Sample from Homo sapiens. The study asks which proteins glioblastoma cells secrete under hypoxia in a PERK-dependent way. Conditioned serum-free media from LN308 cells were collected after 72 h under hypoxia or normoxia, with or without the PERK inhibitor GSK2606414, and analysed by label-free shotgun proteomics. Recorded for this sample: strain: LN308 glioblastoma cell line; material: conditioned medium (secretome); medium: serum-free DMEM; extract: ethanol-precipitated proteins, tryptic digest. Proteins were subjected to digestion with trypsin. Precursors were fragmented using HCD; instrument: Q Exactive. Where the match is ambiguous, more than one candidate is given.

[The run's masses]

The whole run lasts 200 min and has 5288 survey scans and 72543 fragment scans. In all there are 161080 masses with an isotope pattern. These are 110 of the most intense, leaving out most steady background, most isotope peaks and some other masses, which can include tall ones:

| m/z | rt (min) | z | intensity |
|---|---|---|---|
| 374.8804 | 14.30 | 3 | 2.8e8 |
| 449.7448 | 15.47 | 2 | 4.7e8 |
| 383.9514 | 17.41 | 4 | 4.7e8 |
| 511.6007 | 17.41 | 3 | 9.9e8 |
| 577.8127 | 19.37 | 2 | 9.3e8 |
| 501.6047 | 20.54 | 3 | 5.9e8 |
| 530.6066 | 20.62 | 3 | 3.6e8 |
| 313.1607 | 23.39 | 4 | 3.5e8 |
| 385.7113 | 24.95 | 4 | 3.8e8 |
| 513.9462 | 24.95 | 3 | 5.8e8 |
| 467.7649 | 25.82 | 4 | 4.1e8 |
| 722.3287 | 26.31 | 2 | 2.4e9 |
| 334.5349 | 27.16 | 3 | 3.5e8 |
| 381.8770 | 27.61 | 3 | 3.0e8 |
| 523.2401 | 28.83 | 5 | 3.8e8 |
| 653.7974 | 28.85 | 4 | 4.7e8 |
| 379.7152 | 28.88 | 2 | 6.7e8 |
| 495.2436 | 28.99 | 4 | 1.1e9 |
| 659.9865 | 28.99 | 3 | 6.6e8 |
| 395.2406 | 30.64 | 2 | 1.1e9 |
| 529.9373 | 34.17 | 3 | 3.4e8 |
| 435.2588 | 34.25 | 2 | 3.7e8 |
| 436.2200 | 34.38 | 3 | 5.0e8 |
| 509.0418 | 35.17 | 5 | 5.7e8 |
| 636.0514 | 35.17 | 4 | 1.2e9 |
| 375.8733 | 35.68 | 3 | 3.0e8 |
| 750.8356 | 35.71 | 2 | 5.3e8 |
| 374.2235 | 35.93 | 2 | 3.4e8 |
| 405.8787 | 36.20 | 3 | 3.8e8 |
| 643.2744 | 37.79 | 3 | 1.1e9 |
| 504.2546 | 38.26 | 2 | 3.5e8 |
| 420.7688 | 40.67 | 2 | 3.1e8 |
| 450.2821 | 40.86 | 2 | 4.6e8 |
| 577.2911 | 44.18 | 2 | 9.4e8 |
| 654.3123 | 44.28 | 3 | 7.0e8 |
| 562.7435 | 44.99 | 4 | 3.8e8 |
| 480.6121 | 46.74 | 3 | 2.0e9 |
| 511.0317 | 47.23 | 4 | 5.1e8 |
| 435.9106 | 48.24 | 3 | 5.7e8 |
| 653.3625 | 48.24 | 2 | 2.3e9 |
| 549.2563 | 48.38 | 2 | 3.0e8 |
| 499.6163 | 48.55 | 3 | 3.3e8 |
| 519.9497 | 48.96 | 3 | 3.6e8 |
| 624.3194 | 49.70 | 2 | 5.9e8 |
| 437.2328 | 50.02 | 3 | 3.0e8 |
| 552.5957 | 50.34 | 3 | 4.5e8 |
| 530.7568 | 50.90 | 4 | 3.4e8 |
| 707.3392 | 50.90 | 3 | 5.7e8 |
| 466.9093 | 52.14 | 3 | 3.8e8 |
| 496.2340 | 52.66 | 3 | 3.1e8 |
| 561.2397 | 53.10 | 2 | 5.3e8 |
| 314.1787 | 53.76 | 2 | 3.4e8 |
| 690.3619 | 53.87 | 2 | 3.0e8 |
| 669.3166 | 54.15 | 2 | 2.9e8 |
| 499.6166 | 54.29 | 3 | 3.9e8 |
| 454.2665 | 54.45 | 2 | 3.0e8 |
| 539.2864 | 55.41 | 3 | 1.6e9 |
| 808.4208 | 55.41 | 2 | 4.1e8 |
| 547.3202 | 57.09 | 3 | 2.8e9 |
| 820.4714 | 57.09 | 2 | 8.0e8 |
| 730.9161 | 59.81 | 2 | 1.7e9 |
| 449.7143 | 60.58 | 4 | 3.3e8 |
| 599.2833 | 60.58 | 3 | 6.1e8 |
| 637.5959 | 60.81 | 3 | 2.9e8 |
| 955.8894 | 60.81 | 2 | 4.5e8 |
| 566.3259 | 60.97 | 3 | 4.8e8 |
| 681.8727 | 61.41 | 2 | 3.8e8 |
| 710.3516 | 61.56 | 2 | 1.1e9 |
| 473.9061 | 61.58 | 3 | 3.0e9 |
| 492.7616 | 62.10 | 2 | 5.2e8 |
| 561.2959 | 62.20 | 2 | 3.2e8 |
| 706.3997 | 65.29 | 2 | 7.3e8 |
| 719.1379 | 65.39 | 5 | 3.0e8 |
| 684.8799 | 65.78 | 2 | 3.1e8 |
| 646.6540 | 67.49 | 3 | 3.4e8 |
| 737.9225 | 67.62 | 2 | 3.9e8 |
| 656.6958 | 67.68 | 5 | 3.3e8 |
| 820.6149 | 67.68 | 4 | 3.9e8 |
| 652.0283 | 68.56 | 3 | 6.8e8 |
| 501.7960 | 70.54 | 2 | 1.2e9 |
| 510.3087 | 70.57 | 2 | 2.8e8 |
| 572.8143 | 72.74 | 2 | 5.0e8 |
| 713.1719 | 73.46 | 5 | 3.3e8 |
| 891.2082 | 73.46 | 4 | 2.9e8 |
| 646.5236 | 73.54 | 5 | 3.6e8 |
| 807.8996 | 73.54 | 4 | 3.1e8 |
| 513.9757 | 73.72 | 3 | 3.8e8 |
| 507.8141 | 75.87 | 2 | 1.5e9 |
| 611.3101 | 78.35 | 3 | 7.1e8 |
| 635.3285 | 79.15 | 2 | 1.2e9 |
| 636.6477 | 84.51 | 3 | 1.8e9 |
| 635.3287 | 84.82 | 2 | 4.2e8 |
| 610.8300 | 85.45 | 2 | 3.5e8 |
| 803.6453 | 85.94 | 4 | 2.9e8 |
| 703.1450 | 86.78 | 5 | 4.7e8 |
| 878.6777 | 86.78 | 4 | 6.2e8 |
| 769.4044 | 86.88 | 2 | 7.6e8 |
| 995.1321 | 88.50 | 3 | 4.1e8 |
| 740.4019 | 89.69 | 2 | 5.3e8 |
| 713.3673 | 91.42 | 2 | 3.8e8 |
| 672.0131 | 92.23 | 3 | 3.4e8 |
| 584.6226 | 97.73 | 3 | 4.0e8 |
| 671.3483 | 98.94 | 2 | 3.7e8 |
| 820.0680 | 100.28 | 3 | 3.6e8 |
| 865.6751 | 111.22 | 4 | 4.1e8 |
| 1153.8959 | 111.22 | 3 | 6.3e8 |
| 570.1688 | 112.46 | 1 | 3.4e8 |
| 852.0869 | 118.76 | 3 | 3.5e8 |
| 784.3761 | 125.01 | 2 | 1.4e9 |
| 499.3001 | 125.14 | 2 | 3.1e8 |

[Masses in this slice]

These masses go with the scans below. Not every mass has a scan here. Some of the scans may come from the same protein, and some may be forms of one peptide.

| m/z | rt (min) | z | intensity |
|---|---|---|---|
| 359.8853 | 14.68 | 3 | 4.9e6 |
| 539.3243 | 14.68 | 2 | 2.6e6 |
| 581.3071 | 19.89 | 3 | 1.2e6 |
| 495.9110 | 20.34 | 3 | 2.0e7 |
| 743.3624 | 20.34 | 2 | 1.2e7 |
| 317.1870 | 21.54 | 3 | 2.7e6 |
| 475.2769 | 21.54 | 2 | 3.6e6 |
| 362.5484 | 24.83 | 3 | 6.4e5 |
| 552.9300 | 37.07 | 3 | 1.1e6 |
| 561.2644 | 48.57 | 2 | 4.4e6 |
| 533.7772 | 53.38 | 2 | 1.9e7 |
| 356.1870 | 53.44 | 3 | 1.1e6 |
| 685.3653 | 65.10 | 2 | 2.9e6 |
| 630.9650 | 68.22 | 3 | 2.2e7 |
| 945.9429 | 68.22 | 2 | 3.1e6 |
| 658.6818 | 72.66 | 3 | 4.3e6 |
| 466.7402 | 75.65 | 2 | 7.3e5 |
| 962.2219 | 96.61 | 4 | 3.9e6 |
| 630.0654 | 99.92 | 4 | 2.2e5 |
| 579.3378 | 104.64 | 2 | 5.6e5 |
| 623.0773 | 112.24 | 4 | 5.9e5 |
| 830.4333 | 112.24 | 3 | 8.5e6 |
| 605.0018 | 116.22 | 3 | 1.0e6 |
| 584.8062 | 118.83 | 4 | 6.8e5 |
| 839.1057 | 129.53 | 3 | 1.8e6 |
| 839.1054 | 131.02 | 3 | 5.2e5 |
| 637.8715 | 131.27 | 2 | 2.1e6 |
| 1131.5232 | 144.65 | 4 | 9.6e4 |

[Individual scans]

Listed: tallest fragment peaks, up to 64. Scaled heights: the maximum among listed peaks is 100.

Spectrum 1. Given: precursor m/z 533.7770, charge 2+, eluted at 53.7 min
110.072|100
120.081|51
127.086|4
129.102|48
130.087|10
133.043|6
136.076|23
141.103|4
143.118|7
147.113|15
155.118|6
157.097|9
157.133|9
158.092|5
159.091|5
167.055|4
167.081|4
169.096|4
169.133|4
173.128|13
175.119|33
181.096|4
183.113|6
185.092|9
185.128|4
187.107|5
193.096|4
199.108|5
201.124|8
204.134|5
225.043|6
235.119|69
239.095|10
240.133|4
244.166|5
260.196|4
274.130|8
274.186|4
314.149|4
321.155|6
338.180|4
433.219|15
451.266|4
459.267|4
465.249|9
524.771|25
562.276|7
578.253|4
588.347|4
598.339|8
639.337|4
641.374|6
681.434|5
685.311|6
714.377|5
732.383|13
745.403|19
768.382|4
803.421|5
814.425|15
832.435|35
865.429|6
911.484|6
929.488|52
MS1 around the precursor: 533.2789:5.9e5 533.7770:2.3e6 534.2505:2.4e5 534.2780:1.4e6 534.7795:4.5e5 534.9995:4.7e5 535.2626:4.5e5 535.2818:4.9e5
Fragment annotation: 110.072 -> H immonium, 120.081 -> F immonium, 136.076 -> Y immonium, 157.097 -> internal PS-28, 158.092 -> y(1)-17, 167.081 -> internal PS-18, 175.119 -> y(1), 185.092 -> internal PS, 235.119 -> b(2), 321.155 -> y(2)-17, 338.180 -> y(2), 451.266 -> y(3), 465.249 -> y(7)(2+), 524.771 -> prec-18(2+), 598.339 -> y(4), 745.403 -> y(5), 814.425 -> y(6)-18, 832.435 -> y(6), 911.484 -> y(7)-18, 929.488 -> y(7)
Best hit: HPSFFLYR (near certain)

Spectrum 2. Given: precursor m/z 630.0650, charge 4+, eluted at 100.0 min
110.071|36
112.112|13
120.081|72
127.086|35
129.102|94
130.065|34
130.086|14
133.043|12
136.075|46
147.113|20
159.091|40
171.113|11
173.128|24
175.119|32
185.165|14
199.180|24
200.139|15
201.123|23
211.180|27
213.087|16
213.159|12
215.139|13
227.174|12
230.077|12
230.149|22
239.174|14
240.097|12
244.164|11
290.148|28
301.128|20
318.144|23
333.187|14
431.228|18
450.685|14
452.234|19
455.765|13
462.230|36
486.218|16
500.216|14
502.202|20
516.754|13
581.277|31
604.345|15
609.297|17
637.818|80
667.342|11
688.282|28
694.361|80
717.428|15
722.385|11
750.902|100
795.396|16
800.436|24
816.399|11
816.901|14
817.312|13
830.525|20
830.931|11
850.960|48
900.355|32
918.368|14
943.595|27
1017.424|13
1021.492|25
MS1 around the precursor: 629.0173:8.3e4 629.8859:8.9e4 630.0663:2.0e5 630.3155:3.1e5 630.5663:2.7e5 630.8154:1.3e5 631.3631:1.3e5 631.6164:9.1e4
Fragment annotation: 110.071 -> H immonium, 136.075 -> Y immonium, 159.091 -> W immonium, 173.128 -> internal TV-28, 175.119 -> y(1), 185.165 -> internal VL-28, 199.180 -> internal LI-28, 201.123 -> internal TV, 213.159 -> internal VL, 227.174 -> internal LI, 301.128 -> b(2), 333.187 -> y(3), 450.685 -> b(7)-18(2+), 452.234 -> y(8)(2+), 462.230 -> y(4), 500.216 -> b(8)-18(2+), 502.202 -> b(4), 516.754 -> y(9)(2+), 581.277 -> y(10)(2+), 637.818 -> y(11)(2+), 688.282 -> b(5), 694.361 -> y(12)(2+), 750.902 -> y(13)(2+), 800.436 -> y(14)(2+), 850.960 -> y(15)(2+), 900.355 -> b(7)-18, 918.368 -> b(7)
Best hit: HYSNWETVLILEELRGDEGTR (near certain)

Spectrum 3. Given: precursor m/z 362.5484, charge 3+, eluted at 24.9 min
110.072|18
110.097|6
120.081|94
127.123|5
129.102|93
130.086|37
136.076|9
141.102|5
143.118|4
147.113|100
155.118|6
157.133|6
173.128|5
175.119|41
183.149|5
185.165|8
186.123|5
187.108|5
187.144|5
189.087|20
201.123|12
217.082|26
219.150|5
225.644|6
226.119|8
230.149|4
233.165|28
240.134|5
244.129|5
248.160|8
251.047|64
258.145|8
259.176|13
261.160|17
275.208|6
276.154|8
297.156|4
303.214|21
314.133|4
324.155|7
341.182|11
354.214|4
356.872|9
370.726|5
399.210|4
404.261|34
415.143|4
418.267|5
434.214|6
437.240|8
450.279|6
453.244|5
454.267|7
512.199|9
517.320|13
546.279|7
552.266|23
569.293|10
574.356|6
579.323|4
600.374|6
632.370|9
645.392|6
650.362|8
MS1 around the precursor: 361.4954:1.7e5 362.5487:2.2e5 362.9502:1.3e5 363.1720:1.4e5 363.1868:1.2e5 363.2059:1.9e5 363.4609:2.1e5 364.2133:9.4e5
Fragment annotation: -
Best hit: not identified

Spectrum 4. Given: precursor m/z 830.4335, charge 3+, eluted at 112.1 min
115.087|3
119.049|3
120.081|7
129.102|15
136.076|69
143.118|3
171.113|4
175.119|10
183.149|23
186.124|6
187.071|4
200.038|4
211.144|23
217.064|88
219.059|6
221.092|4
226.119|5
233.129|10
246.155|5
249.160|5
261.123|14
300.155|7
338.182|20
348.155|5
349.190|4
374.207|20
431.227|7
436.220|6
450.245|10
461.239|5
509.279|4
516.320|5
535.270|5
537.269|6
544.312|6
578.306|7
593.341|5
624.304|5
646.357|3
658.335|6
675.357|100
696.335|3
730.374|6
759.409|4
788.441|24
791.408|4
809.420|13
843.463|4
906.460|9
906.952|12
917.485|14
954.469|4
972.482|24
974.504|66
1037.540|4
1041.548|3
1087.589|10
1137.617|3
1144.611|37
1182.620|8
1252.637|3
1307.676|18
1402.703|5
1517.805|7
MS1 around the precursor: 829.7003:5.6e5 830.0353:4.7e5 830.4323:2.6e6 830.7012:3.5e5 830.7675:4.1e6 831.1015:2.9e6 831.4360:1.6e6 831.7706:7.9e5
Fragment annotation: 120.081 -> F immonium, 136.076 -> Y immonium, 143.118 -> internal GL-28, 171.113 -> internal GL, 175.119 -> y(1), 183.149 -> internal PL-28, 186.124 -> internal GK, 187.071 -> internal GE, 211.144 -> internal PL, 221.092 -> b(2), 226.119 -> internal PQ, 233.129 -> internal PY-28, 246.155 -> y(2), 261.123 -> internal PY, 300.155 -> internal LGE, 338.182 -> y(6)(2+), 348.155 -> internal SPY, 349.190 -> b(3), 374.207 -> internal PYL, 431.227 -> internal PLYG, 436.220 -> b(4), 450.245 -> y(4), 461.239 -> internal SPYL, 535.270 -> b(9)(2+), 537.269 -> internal PYLY, 544.312 -> internal PLYGL, 578.306 -> y(5), 658.335 -> y(6)-17, 675.357 -> y(6), 696.335 -> b(6), 759.409 -> y(14)(2+), 788.441 -> y(7), 791.408 -> b(7)-18, 809.420 -> b(7), 917.485 -> y(8), 954.469 -> b(8)-18, 972.482 -> b(8), 974.504 -> y(9), 1087.589 -> y(10), 1144.611 -> y(11), 1182.620 -> b(10), 1307.676 -> y(12), 1402.703 -> b(12), 1517.805 -> y(14)
Best hit: YGKSPYLYPLYGLGELPQGFAR (near certain)

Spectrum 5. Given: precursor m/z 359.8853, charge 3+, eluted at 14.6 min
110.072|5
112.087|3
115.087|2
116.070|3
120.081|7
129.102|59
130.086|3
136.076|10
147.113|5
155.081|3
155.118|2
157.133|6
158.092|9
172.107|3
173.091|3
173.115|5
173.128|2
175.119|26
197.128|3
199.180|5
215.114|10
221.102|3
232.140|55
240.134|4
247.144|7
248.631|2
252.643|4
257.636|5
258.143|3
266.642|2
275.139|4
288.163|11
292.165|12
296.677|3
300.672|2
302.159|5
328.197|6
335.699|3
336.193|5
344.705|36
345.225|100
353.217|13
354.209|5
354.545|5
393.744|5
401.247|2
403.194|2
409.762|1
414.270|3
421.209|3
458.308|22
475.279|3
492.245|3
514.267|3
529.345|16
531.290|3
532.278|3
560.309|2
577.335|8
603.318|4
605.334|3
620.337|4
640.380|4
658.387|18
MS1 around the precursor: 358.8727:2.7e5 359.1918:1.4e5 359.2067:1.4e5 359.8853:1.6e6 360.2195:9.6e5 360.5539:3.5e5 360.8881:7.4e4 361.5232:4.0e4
Fragment annotation: 112.087 -> R-17 immonium, 136.076 -> Y immonium, 158.092 -> y(1)-17, 173.115 -> y(3)(2+), 175.119 -> y(1), 215.114 -> y(2)-17, 232.140 -> y(2), 240.134 -> internal KE-18, 258.143 -> internal KE, 266.642 -> b(4)-17(2+), 275.139 -> b(2)-17, 292.165 -> b(2), 302.159 -> b(5)-17(2+), 328.197 -> y(3)-17, 345.225 -> y(3), 354.209 -> prec-17(3+), 354.545 -> prec-17(3+) 13C, 393.744 -> y(7)(2+), 403.194 -> internal YKE-18, 421.209 -> internal YKE, 458.308 -> y(4), 475.279 -> y(8)(2+), 492.245 -> internal YKEA, 529.345 -> y(5), 531.290 -> b(4)-18, 532.278 -> b(4)-17, 603.318 -> b(5)-17, 620.337 -> b(5), 640.380 -> y(6)-18, 658.387 -> y(6)
Best hit: KYKEALLGR (near certain)

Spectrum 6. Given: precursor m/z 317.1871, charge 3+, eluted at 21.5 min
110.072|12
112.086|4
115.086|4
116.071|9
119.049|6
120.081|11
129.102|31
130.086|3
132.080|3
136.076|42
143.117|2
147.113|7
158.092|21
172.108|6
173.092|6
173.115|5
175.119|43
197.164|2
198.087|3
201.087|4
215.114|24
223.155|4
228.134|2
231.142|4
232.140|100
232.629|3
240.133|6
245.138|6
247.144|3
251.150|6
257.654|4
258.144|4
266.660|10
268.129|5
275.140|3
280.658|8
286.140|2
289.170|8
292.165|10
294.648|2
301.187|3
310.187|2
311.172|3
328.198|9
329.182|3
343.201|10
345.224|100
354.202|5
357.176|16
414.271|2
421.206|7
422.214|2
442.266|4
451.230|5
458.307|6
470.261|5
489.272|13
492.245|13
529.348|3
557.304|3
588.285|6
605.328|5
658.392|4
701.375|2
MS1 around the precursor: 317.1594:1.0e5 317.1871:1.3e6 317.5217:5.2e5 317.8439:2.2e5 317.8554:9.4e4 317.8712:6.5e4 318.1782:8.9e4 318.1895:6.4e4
Compared with scan 5, this peptide measures about 128.09 Da lighter. Shared peaks include that scan's y(1), y(2), y(3), y(3)(2+), y(4), y(5) and y(6). Shifted by that mass: scan 5's b(5) to 492.245 (b(4) here).
Fragment annotation: 112.086 -> R-17 immonium, 136.076 -> Y immonium, 158.092 -> y(1)-17, 173.092 -> internal EA-28, 173.115 -> y(3)(2+), 175.119 -> y(1), 201.087 -> internal EA, 215.114 -> y(2)-17, 232.140 -> y(2), 240.133 -> internal KE-18, 258.144 -> internal KE, 275.140 -> b(2)-17, 292.165 -> b(2), 311.172 -> internal KEA-18, 328.198 -> y(3)-17, 329.182 -> internal KEA, 345.224 -> y(3), 421.206 -> b(3), 442.266 -> internal KEAL, 458.307 -> y(4), 492.245 -> b(4), 529.348 -> y(5), 605.328 -> b(5), 658.392 -> y(6)
Best hit: YKEALLGR (near certain)

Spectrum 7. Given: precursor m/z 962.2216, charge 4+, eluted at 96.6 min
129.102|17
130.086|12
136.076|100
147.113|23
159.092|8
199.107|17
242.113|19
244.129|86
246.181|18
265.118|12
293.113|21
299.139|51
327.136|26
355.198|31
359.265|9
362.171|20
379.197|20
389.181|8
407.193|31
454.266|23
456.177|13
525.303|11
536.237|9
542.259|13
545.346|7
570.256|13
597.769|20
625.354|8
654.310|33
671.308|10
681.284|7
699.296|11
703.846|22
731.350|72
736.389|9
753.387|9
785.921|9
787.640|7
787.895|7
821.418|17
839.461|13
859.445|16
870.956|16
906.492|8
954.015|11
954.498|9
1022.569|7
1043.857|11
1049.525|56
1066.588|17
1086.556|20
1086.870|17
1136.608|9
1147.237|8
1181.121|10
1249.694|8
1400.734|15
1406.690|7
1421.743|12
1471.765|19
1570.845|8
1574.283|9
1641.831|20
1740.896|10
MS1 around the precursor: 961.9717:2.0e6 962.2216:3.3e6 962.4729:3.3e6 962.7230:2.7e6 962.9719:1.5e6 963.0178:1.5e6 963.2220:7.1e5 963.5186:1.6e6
Fragment annotation: 129.102 -> y(1)-18, 130.086 -> y(1)-17, 136.076 -> Y immonium, 147.113 -> y(1), 159.092 -> W immonium, 244.129 -> b(3), 246.181 -> y(2), 265.118 -> internal YE-28, 293.113 -> internal YE, 299.139 -> internal YY-28, 327.136 -> internal YY, 359.265 -> y(3), 379.197 -> a(4), 389.181 -> b(4)-18, 407.193 -> b(4), 456.177 -> internal YYE, 542.259 -> a(5), 545.346 -> y(4), 570.256 -> b(5), 625.354 -> y(10)(2+), 671.308 -> a(6), 681.284 -> b(6)-18, 699.296 -> b(6), 821.418 -> y(14)(2+), 870.956 -> y(15)(2+), 1022.569 -> y(8), 1049.525 -> y(28)(3+), 1136.608 -> y(9), 1249.694 -> y(10), 1421.743 -> y(12), 1641.831 -> y(14), 1740.896 -> y(15)
Best hit: SGVYYEPSC[+57.0215]TQNVNHGVLVVGYGDLNGKEYWLVK as its M+1 isotope (toss-up); alternatively SGVYYEPSC[+57.0215]TQNVN[+0.9840]HGVLVVGYGDLNGKEYWLVK (long shot)
Deamidation and a 13C precursor both add about 1 Da.

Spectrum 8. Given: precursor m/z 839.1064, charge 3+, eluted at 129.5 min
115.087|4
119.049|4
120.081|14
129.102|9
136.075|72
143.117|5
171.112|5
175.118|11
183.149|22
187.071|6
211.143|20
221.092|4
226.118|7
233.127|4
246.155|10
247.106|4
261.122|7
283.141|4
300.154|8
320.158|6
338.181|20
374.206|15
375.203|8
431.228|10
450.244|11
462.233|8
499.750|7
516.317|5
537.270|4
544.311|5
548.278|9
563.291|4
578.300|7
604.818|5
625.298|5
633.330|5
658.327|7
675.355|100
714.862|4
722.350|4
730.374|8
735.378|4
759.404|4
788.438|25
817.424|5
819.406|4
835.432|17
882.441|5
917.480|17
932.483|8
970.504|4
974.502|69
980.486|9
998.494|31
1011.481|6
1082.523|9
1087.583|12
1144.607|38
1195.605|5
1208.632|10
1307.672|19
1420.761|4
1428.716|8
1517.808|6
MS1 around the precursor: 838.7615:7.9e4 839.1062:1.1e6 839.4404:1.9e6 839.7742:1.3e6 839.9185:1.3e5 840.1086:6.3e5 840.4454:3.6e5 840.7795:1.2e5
Compared with scan 4, this peptide measures about 26.02 Da heavier. Shared peaks include scan 4's y(7), y(8), y(9), y(10), y(11), y(12), y(14) and y(14)(2+). Moved by the same mass: scan 4's b(2) to 247.106, b(3) to 375.203, b(4) to 462.233, b(6) to 722.350, b(7) to 835.432.
Fragment annotation: 120.081 -> F immonium, 136.075 -> Y immonium, 143.117 -> internal GL-28, 171.112 -> internal GL, 175.118 -> y(1), 183.149 -> internal PL-28, 187.071 -> internal GE, 211.143 -> internal PL, 221.092 -> internal YG, 226.118 -> internal PQ, 233.127 -> internal PY-28, 246.155 -> y(2), 247.106 -> b(2), 261.122 -> internal PY, 283.141 -> internal PQG, 300.154 -> internal LGE, 338.181 -> y(6)(2+), 374.206 -> internal PYL, 375.203 -> b(3), 431.228 -> internal PLYG, 450.244 -> y(4), 462.233 -> b(4), 499.750 -> b(8)(2+), 537.270 -> internal PYLY, 544.311 -> internal PLYGL, 548.278 -> b(9)(2+), 578.300 -> y(5), 604.818 -> b(10)(2+), 658.327 -> y(6)-17, 675.355 -> y(6), 714.862 -> b(12)(2+), 722.350 -> b(6), 759.404 -> y(14)(2+), 788.438 -> y(7), 817.424 -> b(7)-18, 835.432 -> b(7), 917.480 -> y(8), 970.504 -> y(17)-17(2+), 974.502 -> y(9), 980.486 -> b(8)-18, 998.494 -> b(8), 1087.583 -> y(10), 1144.607 -> y(11), 1208.632 -> b(10), 1307.672 -> y(12), 1420.761 -> y(13), 1428.716 -> b(12), 1517.808 -> y(14)
Best hit: [+26.0157]-YGKSPYLYPLYGLGELPQGFAR (likely)

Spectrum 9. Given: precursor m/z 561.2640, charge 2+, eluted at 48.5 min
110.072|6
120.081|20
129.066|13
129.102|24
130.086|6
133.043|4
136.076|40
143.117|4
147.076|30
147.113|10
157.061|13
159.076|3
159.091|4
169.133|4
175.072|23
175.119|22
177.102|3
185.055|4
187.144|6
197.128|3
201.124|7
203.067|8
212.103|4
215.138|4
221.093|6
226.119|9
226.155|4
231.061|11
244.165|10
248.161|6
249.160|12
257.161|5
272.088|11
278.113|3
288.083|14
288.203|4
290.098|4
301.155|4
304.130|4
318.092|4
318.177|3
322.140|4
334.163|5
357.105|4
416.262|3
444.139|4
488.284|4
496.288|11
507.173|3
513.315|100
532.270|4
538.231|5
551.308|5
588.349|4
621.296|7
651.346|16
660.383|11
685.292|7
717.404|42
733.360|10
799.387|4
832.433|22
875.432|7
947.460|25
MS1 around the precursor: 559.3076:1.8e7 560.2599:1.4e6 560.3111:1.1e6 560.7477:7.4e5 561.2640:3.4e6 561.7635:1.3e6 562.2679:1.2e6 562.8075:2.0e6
Fragment annotation: 120.081 -> F immonium, 147.076 -> a(2), 157.061 -> b(2)-18, 175.072 -> b(2), 175.119 -> y(1), 185.055 -> internal SD-18, 203.067 -> internal SD, 226.119 -> internal PQ, 231.061 -> internal DD, 272.088 -> b(3)-18, 288.083 -> internal DDG, 288.203 -> y(2), 290.098 -> b(3), 318.092 -> internal SDD, 416.262 -> y(3), 444.139 -> b(5)-18, 496.288 -> y(4)-17, 513.315 -> y(4), 660.383 -> y(5), 717.404 -> y(6), 832.433 -> y(7), 947.460 -> y(8)
Best hit: SSDDGFPQIR (near certain)

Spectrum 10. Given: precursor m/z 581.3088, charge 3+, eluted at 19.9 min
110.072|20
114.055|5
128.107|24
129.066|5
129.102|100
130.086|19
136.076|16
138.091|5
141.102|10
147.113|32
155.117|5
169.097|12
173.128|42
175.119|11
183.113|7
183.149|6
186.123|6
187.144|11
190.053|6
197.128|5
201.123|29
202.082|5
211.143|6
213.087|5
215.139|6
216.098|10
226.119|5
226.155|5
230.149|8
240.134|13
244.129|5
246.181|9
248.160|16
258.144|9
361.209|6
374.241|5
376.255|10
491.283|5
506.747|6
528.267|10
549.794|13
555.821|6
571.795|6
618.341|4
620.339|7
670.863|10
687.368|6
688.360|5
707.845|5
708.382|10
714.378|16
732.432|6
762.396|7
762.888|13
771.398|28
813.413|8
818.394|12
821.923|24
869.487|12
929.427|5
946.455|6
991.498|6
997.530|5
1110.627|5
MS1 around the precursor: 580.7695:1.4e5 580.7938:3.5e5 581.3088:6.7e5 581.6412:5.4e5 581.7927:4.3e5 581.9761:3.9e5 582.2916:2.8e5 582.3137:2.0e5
Fragment annotation: 110.072 -> H immonium, 129.102 -> y(1)-18, 130.086 -> y(1)-17, 147.113 -> y(1), 173.128 -> a(2), 183.113 -> b(2)-18, 201.123 -> b(2), 202.082 -> internal NS, 216.098 -> internal TN, 230.149 -> y(2)-18, 244.129 -> internal DK, 248.160 -> y(2), 376.255 -> y(3), 491.283 -> y(4), 555.821 -> y(9)(2+), 620.339 -> y(10)(2+), 670.863 -> y(11)(2+), 714.378 -> y(12)(2+), 732.432 -> y(6), 762.396 -> y(13)-18(2+), 762.888 -> y(13)-17(2+), 771.398 -> y(13)(2+), 813.413 -> y(14)-17(2+), 821.923 -> y(14)(2+), 869.487 -> y(7), 1110.627 -> y(9)
Best hit: VTNSTELQHQLDKTK (near certain)

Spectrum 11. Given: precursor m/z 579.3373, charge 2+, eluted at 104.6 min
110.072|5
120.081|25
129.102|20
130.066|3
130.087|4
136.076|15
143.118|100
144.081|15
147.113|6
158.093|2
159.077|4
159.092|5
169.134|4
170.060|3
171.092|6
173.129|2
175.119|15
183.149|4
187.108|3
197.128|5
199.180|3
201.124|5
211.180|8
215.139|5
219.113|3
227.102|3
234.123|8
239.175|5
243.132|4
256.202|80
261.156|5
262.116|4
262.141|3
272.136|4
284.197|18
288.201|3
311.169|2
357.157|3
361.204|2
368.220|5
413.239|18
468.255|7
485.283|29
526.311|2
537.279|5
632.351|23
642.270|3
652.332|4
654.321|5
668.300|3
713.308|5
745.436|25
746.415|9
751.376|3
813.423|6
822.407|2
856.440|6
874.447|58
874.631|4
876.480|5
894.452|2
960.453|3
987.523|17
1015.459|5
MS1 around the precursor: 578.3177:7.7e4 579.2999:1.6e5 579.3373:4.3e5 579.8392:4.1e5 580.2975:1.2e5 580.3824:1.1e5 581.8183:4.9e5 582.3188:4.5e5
Fragment annotation: 120.081 -> F immonium, 143.118 -> a(1), 158.093 -> y(1)-17, 169.134 -> internal PV-28, 175.119 -> y(1), 197.128 -> internal PV, 215.139 -> internal LE-28, 243.132 -> internal LE, 256.202 -> a(2), 272.136 -> y(2)-17, 284.197 -> b(2), 311.169 -> internal PVN, 413.239 -> b(3), 468.255 -> y(4)-17, 485.283 -> y(4), 632.351 -> y(5), 745.436 -> y(6)
Best hit: [+57.0215]-LLELFPVNR (likely)

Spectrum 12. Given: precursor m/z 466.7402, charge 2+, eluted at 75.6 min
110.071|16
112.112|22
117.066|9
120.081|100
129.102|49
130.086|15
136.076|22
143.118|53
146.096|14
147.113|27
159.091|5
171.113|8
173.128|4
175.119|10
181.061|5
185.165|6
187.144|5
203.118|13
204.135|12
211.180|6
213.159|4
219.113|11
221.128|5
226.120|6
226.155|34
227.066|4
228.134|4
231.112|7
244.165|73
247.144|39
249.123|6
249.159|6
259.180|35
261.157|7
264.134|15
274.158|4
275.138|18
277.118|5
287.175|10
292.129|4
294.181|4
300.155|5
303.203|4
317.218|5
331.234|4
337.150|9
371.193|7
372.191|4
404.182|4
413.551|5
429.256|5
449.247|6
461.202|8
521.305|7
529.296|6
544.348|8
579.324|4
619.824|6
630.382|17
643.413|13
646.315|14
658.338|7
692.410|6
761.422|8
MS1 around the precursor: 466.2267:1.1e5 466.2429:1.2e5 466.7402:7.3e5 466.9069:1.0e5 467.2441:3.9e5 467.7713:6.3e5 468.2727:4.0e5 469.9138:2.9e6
Fragment annotation: 120.081 -> F immonium, 129.102 -> y(1)-18, 130.086 -> y(1)-17, 147.113 -> y(1), 226.155 -> y(2)-18, 244.165 -> y(2), 247.144 -> a(2), 275.138 -> b(2), 300.155 -> internal EGI, 404.182 -> b(3), 461.202 -> b(4), 529.296 -> y(5), 658.338 -> y(6)
Best hit: [+26.0157]-TFEGIDPK (very likely)

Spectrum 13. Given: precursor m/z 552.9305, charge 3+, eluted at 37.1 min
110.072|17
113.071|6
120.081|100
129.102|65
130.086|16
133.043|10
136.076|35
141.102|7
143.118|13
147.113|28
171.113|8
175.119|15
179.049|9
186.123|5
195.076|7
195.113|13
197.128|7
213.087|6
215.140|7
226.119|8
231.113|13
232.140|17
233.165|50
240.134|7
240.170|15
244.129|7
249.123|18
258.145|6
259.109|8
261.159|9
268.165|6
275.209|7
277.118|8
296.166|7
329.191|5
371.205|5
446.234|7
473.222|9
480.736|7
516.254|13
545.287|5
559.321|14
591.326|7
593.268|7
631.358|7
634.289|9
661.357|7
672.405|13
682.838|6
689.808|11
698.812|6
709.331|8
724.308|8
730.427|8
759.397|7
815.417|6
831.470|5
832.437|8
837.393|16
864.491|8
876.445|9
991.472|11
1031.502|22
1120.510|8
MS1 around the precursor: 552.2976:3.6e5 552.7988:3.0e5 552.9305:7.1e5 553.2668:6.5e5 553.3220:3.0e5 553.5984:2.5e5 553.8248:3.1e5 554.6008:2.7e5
Fragment annotation: 120.081 -> F immonium, 129.102 -> y(1)-18, 130.086 -> y(1)-17, 147.113 -> y(1), 233.165 -> a(2), 258.145 -> y(4)-17(2+), 261.159 -> b(2), 275.209 -> y(2), 634.289 -> y(10)(2+), 661.357 -> y(5), 689.808 -> y(11)-18(2+), 698.812 -> y(11)(2+), 876.445 -> y(7), 991.472 -> y(8), 1120.510 -> y(9)
Best hit: FIEFEDSQEQEKK (near certain)

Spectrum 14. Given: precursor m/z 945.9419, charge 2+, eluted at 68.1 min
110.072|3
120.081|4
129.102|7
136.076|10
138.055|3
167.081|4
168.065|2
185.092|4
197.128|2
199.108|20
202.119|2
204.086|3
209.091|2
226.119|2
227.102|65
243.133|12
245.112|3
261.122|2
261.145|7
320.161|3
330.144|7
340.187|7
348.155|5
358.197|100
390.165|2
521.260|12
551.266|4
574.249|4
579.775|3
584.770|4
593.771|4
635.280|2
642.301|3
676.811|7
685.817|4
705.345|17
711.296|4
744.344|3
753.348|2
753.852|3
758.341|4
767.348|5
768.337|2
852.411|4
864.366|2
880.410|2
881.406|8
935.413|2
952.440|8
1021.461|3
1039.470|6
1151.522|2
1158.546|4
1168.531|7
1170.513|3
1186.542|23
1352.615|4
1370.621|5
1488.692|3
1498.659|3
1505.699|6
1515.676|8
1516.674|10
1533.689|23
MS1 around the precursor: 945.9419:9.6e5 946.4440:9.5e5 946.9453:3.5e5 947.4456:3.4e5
Fragment annotation: 110.072 -> H immonium, 120.081 -> F immonium, 136.076 -> Y immonium, 167.081 -> internal PS-18, 185.092 -> internal PS, 199.108 -> internal PE-28, 209.091 -> internal PE-18, 226.119 -> b(2)-17, 227.102 -> internal PE, 243.133 -> y(2)-18, 261.122 -> internal YP, 261.145 -> y(2), 330.144 -> internal PSY-18, 340.187 -> y(3)-18, 348.155 -> internal PSY, 358.197 -> y(3), 390.165 -> internal YPE, 521.260 -> y(4), 551.266 -> b(5), 574.249 -> internal PSYPE, 584.770 -> b(11)-18(2+), 593.771 -> b(11)(2+), 642.301 -> b(12)(2+), 676.811 -> b(13)-18(2+), 685.817 -> b(13)(2+), 705.345 -> y(6), 711.296 -> b(6), 758.341 -> b(14)-18(2+), 767.348 -> b(14)(2+), 852.411 -> y(7), 881.406 -> b(8), 935.413 -> b(9)-17, 952.440 -> b(9), 1021.461 -> b(10)-18, 1039.470 -> b(10), 1158.546 -> a(11), 1168.531 -> b(11)-18, 1186.542 -> b(11), 1352.615 -> b(13)-18, 1370.621 -> b(13), 1505.699 -> a(14), 1515.676 -> b(14)-18, 1516.674 -> b(14)-17, 1533.689 -> b(14)
Best hit: NKGNHC[+57.0215]GIASFPSYPEI (near certain)

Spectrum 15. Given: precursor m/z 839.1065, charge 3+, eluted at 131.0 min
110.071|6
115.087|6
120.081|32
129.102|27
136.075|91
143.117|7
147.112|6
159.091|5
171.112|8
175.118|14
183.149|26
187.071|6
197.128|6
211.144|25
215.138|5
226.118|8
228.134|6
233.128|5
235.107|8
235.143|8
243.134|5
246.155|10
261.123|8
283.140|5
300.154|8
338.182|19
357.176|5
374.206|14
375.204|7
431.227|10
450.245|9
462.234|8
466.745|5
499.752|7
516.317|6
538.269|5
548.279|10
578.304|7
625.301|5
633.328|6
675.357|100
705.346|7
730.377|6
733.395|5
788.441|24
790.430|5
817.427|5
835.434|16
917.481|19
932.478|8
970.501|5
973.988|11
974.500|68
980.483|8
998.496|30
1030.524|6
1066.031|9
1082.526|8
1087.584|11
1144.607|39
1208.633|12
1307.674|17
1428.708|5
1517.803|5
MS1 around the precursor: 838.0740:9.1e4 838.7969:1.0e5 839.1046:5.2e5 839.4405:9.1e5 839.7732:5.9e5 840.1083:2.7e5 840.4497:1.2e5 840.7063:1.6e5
Compared with scan 4, the neutral mass is about 26.02 Da heavier. The peaks in common include that scan's y(6)(2+), y(7), y(8), y(9), y(10), y(11), y(12) and y(14). Shifted by that mass, divided by the ion's charge: scan 4's b(3) to 375.204, b(4) to 462.234, b(7) to 835.434, b(8) to 998.496, b(9)(2+) to 548.279.
Fragment annotation: 120.081 -> F immonium, 136.075 -> Y immonium, 143.117 -> internal GL-28, 171.112 -> internal GL, 175.118 -> y(1), 183.149 -> internal PL-28, 187.071 -> internal GE, 211.144 -> internal PL, 215.138 -> internal EL-28, 226.118 -> internal PQ, 228.134 -> internal GLG, 233.128 -> internal PY-28, 243.134 -> internal EL, 246.155 -> y(2), 261.123 -> internal PY, 283.140 -> internal PQG, 300.154 -> internal LGE, 338.182 -> y(6)(2+), 357.176 -> internal GLGE, 374.206 -> internal PYL, 375.204 -> b(3), 431.227 -> internal PLYG, 450.245 -> y(4), 462.234 -> b(4), 499.752 -> b(8)(2+), 548.279 -> b(9)(2+), 578.304 -> y(5), 675.357 -> y(6), 788.441 -> y(7), 817.427 -> b(7)-18, 835.434 -> b(7), 917.481 -> y(8), 970.501 -> y(17)-17(2+), 974.500 -> y(9), 980.483 -> b(8)-18, 998.496 -> b(8), 1087.584 -> y(10), 1144.607 -> y(11), 1208.633 -> b(10), 1307.674 -> y(12), 1428.708 -> b(12), 1517.803 -> y(14)
Best hit: [+26.0157]-YGKSPYLYPLYGLGELPQGFAR (likely)

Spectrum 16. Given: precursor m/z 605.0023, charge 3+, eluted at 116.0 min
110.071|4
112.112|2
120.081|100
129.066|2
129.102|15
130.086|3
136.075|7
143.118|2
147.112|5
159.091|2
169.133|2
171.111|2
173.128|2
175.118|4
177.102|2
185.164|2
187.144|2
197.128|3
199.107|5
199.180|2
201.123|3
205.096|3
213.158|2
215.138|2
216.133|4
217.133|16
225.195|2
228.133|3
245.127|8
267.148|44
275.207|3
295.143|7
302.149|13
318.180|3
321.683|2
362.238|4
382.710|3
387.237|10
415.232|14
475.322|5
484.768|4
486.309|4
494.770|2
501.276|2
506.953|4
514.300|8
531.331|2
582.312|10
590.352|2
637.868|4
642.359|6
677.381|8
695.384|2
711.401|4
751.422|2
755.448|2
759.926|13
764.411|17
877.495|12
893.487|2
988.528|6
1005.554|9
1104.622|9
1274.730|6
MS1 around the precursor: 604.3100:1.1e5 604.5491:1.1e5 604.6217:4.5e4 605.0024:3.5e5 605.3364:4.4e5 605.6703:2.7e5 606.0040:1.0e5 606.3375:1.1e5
Fragment annotation: 120.081 -> F immonium, 129.102 -> y(1)-18, 130.086 -> y(1)-17, 143.118 -> internal GL-28, 147.112 -> y(1), 171.111 -> internal GL, 173.128 -> internal LS-28, 177.102 -> internal FG-28, 185.164 -> internal LV-28, 201.123 -> internal LS, 205.096 -> internal FG, 213.158 -> internal LV, 216.133 -> internal SK, 217.133 -> internal FP-28, 228.133 -> internal VQ, 245.127 -> internal FP, 267.148 -> a(2), 275.207 -> y(2), 295.143 -> b(2), 302.149 -> internal PFG, 318.180 -> internal FGL, 362.238 -> y(3), 382.710 -> y(7)(2+), 415.232 -> internal PFGL, 475.322 -> y(4), 494.770 -> y(9)-17(2+), 506.953 -> y(14)(3+), 514.300 -> internal PFGLV, 590.352 -> y(5), 637.868 -> y(12)(2+), 642.359 -> internal PFGLVQ, 677.381 -> y(6), 711.401 -> y(13)(2+), 759.926 -> y(14)(2+), 764.411 -> y(7), 877.495 -> y(8), 988.528 -> y(9)-17, 1005.554 -> y(9), 1104.622 -> y(10), 1274.730 -> y(12)
Best hit: FFPFGLVQLSSDLSKK (near certain)

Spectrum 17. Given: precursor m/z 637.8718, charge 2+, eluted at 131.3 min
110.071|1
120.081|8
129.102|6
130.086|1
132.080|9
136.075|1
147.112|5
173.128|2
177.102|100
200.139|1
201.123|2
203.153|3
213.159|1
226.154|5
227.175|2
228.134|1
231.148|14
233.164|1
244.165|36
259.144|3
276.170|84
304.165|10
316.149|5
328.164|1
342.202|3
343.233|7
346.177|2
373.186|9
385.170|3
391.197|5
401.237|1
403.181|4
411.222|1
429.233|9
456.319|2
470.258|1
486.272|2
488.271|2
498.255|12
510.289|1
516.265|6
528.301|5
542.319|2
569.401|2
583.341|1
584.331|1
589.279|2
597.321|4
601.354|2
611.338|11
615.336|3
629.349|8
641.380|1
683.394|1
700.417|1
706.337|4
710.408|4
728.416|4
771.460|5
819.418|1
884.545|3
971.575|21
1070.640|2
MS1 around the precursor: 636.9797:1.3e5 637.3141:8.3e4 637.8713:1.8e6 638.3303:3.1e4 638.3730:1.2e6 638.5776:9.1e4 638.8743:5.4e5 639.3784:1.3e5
Fragment annotation: 120.081 -> F immonium, 129.102 -> y(1)-18, 130.086 -> y(1)-17, 147.112 -> y(1), 173.128 -> internal SI-28, 177.102 -> a(1), 201.123 -> internal SI, 213.159 -> internal LV, 226.154 -> y(2)-18, 227.175 -> internal LL, 244.165 -> y(2), 276.170 -> a(2), 304.165 -> b(2), 316.149 -> internal ISD, 342.202 -> internal DLL, 343.233 -> y(3), 373.186 -> b(3)-18, 391.197 -> b(3), 403.181 -> internal SISD, 429.233 -> internal ISDL, 456.319 -> y(4), 486.272 -> b(4)-18, 569.401 -> y(5), 706.337 -> b(6), 771.460 -> y(7), 819.418 -> b(7), 884.545 -> y(8), 971.575 -> y(9), 1070.640 -> y(10)
Best hit: [+57.0215]-FVSISDLLVPK (very likely)

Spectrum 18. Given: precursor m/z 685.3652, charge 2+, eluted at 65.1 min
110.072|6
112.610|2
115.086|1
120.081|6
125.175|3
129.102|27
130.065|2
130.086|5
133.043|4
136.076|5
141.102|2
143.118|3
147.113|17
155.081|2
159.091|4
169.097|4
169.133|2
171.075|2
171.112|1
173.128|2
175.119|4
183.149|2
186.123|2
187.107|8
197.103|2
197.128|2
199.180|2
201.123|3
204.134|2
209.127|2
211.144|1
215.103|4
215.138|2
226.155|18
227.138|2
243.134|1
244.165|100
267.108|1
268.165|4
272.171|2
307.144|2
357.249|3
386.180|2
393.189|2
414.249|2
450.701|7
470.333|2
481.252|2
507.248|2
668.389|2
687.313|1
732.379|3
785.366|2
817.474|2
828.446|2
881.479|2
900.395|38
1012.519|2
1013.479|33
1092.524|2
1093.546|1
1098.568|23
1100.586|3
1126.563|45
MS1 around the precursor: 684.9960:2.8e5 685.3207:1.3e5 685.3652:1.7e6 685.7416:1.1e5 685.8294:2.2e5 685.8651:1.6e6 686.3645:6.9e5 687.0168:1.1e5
Fragment annotation: 129.102 -> y(1)-18, 130.086 -> y(1)-17, 147.113 -> y(1), 159.091 -> W immonium, 183.149 -> internal IP-28, 187.107 -> internal VD-28, 197.103 -> b(2)-17, 211.144 -> internal IP, 215.103 -> internal VD, 226.155 -> y(2)-18, 227.138 -> y(2)-17, 244.165 -> y(2), 357.249 -> y(3), 386.180 -> b(3), 393.189 -> b(6)(2+), 450.701 -> b(7)(2+), 470.333 -> y(4), 507.248 -> b(8)(2+), 785.366 -> b(6), 900.395 -> b(7), 1013.479 -> b(8), 1098.568 -> a(9), 1126.563 -> b(9)
Best hit: GRD[+57.0215]WNVDLIPK (long shot); alternatively [+57.0215]-GRDWNVDLIPK (long shot)
The doubt is over which residue is modified.

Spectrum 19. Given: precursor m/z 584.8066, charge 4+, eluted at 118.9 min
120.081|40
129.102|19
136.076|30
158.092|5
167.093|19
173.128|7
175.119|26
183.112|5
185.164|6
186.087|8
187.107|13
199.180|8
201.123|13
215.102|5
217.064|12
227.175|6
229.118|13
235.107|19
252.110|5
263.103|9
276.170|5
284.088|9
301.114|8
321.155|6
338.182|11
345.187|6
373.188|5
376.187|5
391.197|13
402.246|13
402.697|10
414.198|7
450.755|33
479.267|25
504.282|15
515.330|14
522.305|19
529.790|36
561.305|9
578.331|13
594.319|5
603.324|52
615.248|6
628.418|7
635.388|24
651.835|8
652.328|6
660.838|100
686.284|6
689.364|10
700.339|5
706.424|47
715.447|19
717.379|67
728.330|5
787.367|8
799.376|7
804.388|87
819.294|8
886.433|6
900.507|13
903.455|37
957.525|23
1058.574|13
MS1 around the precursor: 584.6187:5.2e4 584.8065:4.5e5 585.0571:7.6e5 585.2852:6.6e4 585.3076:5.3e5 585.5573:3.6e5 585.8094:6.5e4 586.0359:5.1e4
Fragment annotation: 120.081 -> F immonium, 136.076 -> Y immonium, 158.092 -> y(1)-17, 175.119 -> y(1), 186.087 -> internal GQ, 187.107 -> internal DV-28, 201.123 -> internal DL-28, 215.102 -> internal DV, 229.118 -> internal DL, 235.107 -> internal FD-28, 252.110 -> internal GH[+57.0215], 263.103 -> internal FD, 276.170 -> b(2), 301.114 -> internal GQD, 321.155 -> y(2)-17, 338.182 -> y(2), 345.187 -> b(6)(2+), 373.188 -> b(3)-18, 376.187 -> internal FDL, 391.197 -> b(3), 402.697 -> b(7)(2+), 414.198 -> internal DLGQ, 450.755 -> y(7)(2+), 479.267 -> y(8)(2+), 504.282 -> b(4), 522.305 -> y(4), 529.790 -> y(9)(2+), 561.305 -> b(5), 594.319 -> y(10)-18(2+), 603.324 -> y(10)(2+), 635.388 -> y(5), 651.835 -> y(11)-18(2+), 652.328 -> y(11)-17(2+), 660.838 -> y(11)(2+), 689.364 -> b(6), 706.424 -> y(6), 717.379 -> y(12)(2+), 787.367 -> b(7)-17, 804.388 -> b(7), 886.433 -> b(8)-17, 900.507 -> y(7), 903.455 -> b(8), 957.525 -> y(8), 1058.574 -> y(9)
Best hit: KFDLGQDVIDFTGH[+57.0215]ALALYR (very likely)

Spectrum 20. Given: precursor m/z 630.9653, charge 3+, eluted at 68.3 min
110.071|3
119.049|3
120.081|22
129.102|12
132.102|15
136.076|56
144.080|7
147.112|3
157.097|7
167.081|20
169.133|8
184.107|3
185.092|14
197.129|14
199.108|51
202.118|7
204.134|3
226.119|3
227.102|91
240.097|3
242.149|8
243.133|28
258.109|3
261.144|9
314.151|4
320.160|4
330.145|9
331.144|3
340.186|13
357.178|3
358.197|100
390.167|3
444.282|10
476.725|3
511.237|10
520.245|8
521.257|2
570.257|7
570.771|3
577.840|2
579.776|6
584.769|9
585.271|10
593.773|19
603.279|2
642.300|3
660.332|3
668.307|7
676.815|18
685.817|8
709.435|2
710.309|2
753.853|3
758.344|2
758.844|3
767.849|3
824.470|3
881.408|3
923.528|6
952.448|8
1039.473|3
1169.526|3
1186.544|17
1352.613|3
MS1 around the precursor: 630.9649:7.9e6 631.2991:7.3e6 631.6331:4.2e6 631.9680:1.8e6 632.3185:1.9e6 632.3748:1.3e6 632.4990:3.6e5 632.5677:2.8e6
The same neutral mass as scan 14, in a different charge state and at about the same time. The peaks in common include that scan's b(10), b(11), b(11)(2+), b(12)(2+), b(13)(2+), y(2), y(3) and y(4).
Fragment annotation: 110.071 -> H immonium, 120.081 -> F immonium, 132.102 -> y(1), 136.076 -> Y immonium, 157.097 -> internal PS-28, 167.081 -> internal PS-18, 185.092 -> internal PS, 199.108 -> internal PE-28, 226.119 -> b(2)-17, 227.102 -> internal PE, 242.149 -> internal GIA, 243.133 -> y(2)-18, 261.144 -> y(2), 331.144 -> internal C[+57.0215]GI, 340.186 -> y(3)-18, 358.197 -> y(3), 390.167 -> internal YPE, 476.725 -> b(9)(2+), 511.237 -> b(10)-18(2+), 520.245 -> b(10)(2+), 521.257 -> y(4), 584.769 -> b(11)-18(2+), 585.271 -> b(11)-18(2+) 13C, 593.773 -> b(11)(2+), 642.300 -> b(12)(2+), 676.815 -> b(13)-18(2+), 685.817 -> b(13)(2+), 758.344 -> b(14)-18(2+), 758.844 -> b(14)-17(2+), 881.408 -> b(8), 952.448 -> b(9), 1039.473 -> b(10), 1169.526 -> b(11)-17, 1186.544 -> b(11), 1352.613 -> b(13)-18
Best hit: NKGNHC[+57.0215]GIASFPSYPEI (near certain)

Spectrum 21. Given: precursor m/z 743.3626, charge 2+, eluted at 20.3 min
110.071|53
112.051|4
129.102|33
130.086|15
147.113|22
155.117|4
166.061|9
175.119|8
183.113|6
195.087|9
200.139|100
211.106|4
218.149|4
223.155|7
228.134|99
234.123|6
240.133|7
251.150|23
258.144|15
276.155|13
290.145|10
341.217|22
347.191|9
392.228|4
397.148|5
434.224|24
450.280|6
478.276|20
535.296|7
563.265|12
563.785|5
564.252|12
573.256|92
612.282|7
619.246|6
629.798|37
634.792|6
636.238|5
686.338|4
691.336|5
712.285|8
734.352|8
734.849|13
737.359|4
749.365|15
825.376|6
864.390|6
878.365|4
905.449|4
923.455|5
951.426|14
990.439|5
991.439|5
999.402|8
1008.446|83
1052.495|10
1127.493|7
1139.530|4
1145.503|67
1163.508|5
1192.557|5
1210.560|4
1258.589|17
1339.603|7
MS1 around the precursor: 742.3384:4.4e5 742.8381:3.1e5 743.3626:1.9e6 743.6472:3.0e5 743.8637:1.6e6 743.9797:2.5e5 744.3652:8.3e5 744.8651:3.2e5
Fragment annotation: 110.071 -> H immonium, 129.102 -> y(1)-18, 130.086 -> y(1)-17, 147.113 -> y(1), 195.087 -> internal HG, 200.139 -> a(2), 211.106 -> b(2)-17, 223.155 -> internal IH-28, 228.134 -> b(2), 251.150 -> internal IH, 258.144 -> y(2)-18, 276.155 -> y(2), 341.217 -> b(3), 347.191 -> y(3), 397.148 -> internal HGSD, 434.224 -> y(4), 450.280 -> a(4), 478.276 -> b(4), 535.296 -> b(5), 563.265 -> y(5), 564.252 -> y(11)-18(2+), 573.256 -> y(11)(2+), 629.798 -> y(12)(2+), 686.338 -> y(13)(2+), 734.352 -> prec-18(2+), 734.849 -> prec-17(2+), 737.359 -> b(7), 749.365 -> y(7), 864.390 -> y(8), 905.449 -> b(9)-18, 923.455 -> b(9), 951.426 -> y(9), 990.439 -> y(10)-18, 991.439 -> y(10)-18 13C, 1008.446 -> y(10), 1052.495 -> b(10), 1127.493 -> y(11)-18, 1139.530 -> b(11), 1145.503 -> y(11), 1192.557 -> b(12)-18, 1210.560 -> b(12), 1258.589 -> y(12), 1339.603 -> b(13)
Best hit: NIIHGSDSVESAEK (near certain)

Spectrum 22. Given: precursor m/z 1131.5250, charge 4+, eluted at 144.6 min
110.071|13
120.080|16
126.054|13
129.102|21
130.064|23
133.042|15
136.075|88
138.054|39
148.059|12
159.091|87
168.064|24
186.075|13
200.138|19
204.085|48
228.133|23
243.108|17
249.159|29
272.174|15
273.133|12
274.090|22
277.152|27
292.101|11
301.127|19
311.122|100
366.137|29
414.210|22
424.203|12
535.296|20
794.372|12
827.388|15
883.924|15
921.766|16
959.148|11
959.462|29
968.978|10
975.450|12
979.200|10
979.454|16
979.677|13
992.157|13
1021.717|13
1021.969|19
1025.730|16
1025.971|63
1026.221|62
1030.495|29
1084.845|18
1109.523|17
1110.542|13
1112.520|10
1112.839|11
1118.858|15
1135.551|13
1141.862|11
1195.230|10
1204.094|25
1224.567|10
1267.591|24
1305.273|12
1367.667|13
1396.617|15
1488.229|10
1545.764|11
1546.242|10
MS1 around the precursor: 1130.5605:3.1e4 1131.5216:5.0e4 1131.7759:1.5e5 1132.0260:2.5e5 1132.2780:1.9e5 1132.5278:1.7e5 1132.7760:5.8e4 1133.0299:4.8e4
Fragment annotation: 110.071 -> H immonium, 120.080 -> F immonium, 133.042 -> C(cam) immonium, 136.075 -> Y immonium, 148.059 -> y(1), 159.091 -> W immonium, 200.138 -> a(2), 228.133 -> b(2), 243.108 -> internal QN, 249.159 -> internal IY-28, 273.133 -> internal NW-28, 277.152 -> internal IY, 301.127 -> internal NW, 311.122 -> y(2), 414.210 -> internal NWI, 424.203 -> y(3), 535.296 -> b(4), 794.372 -> b(7), 827.388 -> b(15)(2+), 883.924 -> b(16)(2+), 959.148 -> b(25)(3+), 968.978 -> b(18)(2+), 992.157 -> b(26)(3+), 1030.495 -> b(27)(3+), 1084.845 -> b(28)(3+), 1109.523 -> b(10), 1135.551 -> b(20)(2+), 1204.094 -> b(21)(2+), 1224.567 -> b(32)(3+), 1267.591 -> b(12), 1305.273 -> b(34)(3+), 1396.617 -> b(13)
Best hit: NIIH[+57.0215]GSDSVESAEKEIGLWFHPEELVDYTSC[+57.0215]AQNWIYE (likely)

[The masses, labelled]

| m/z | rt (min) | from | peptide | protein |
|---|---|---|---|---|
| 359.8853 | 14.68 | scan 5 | KYKEALLGR | ARHGDIA |
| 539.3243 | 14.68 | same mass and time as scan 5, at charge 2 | KYKEALLGR | ARHGDIA |
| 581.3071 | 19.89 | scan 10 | VTNSTELQHQLDKTK | EEA1 |
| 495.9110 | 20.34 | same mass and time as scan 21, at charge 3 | NIIHGSDSVESAEK | NME1 |
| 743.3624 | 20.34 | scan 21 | NIIHGSDSVESAEK | NME1 |
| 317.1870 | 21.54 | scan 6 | YKEALLGR | ARHGDIA |
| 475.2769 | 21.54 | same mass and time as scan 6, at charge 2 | YKEALLGR | ARHGDIA |
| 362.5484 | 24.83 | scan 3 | unknown | - |
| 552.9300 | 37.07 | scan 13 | FIEFEDSQEQEKK | SPAG9 |
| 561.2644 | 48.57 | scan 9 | SSDDGFPQIR | SIAE |
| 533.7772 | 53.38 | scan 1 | HPSFFLYR | CTSS |
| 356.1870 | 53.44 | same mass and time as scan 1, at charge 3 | HPSFFLYR | CTSS |
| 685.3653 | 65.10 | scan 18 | GRD[+57.0215]WNVDLIPK (only a guess) | GDI2 (or a close relative), if the peptide is right |
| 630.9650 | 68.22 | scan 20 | NKGNHC[+57.0215]GIASFPSYPEI | CTSS |
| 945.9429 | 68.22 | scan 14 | NKGNHC[+57.0215]GIASFPSYPEI | CTSS |
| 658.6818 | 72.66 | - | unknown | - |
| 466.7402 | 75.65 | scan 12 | [+26.0157]-TFEGIDPK | GDI2 |
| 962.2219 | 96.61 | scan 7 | SGVYYEPSC[+57.0215]TQNVNHGVLVVGYGDLNGKEYWLVK as its M+1 isotope (uncertain) | CTSS |
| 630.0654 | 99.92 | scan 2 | HYSNWETVLILEELRGDEGTR | NT5DC1 |
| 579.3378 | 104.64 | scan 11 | [+57.0215]-LLELFPVNR (uncertain) | BZW2, if the peptide is right |
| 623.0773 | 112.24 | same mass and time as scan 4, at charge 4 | YGKSPYLYPLYGLGELPQGFAR | GDI2 (or a close relative) |
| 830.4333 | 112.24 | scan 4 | YGKSPYLYPLYGLGELPQGFAR | GDI2 (or a close relative) |
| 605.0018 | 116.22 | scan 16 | FFPFGLVQLSSDLSKK | SIAE |
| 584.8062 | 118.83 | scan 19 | KFDLGQDVIDFTGH[+57.0215]ALALYR | GDI2 (or a close relative) |
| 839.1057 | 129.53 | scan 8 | [+26.0157]-YGKSPYLYPLYGLGELPQGFAR (uncertain) | GDI2 (or a close relative), if the peptide is right |
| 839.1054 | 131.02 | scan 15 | [+26.0157]-YGKSPYLYPLYGLGELPQGFAR (uncertain) | GDI2 (or a close relative), if the peptide is right |
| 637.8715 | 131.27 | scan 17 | [+57.0215]-FVSISDLLVPK | GDI2 |
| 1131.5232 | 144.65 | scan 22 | NIIH[+57.0215]GSDSVESAEKEIGLWFHPEELVDYTSC[+57.0215]AQNWIYE (uncertain) | NME1, if the peptide is right |

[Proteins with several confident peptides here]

- Scans 1, 7, 14 and 20: 3 peptides of Cathepsin S (CTSS, P25774). These scans cover residues 256-297 and 315-331 of its 331 residues.
- Scans 4, 12, 17 and 19: 4 peptides of Rab GDP dissociation inhibitor beta (GDI2, P50395). These scans cover residues 157-164, 174-193, 219-240 and 380-390 of its 445 residues. 2 of the peptides could also come from a close relative. Scans 8, 15 and 18 may belong here too.
- Scans 5 and 6: 2 peptides of Rho GDP-dissociation inhibitor 1 (ARHGDIA, P52565). These scans cover residues 50-58 of its 204 residues.
- Scans 9 and 16: 2 peptides of Sialate O-acetylesterase (SIAE, Q9HAT2). These scans cover residues 315-340 of its 523 residues.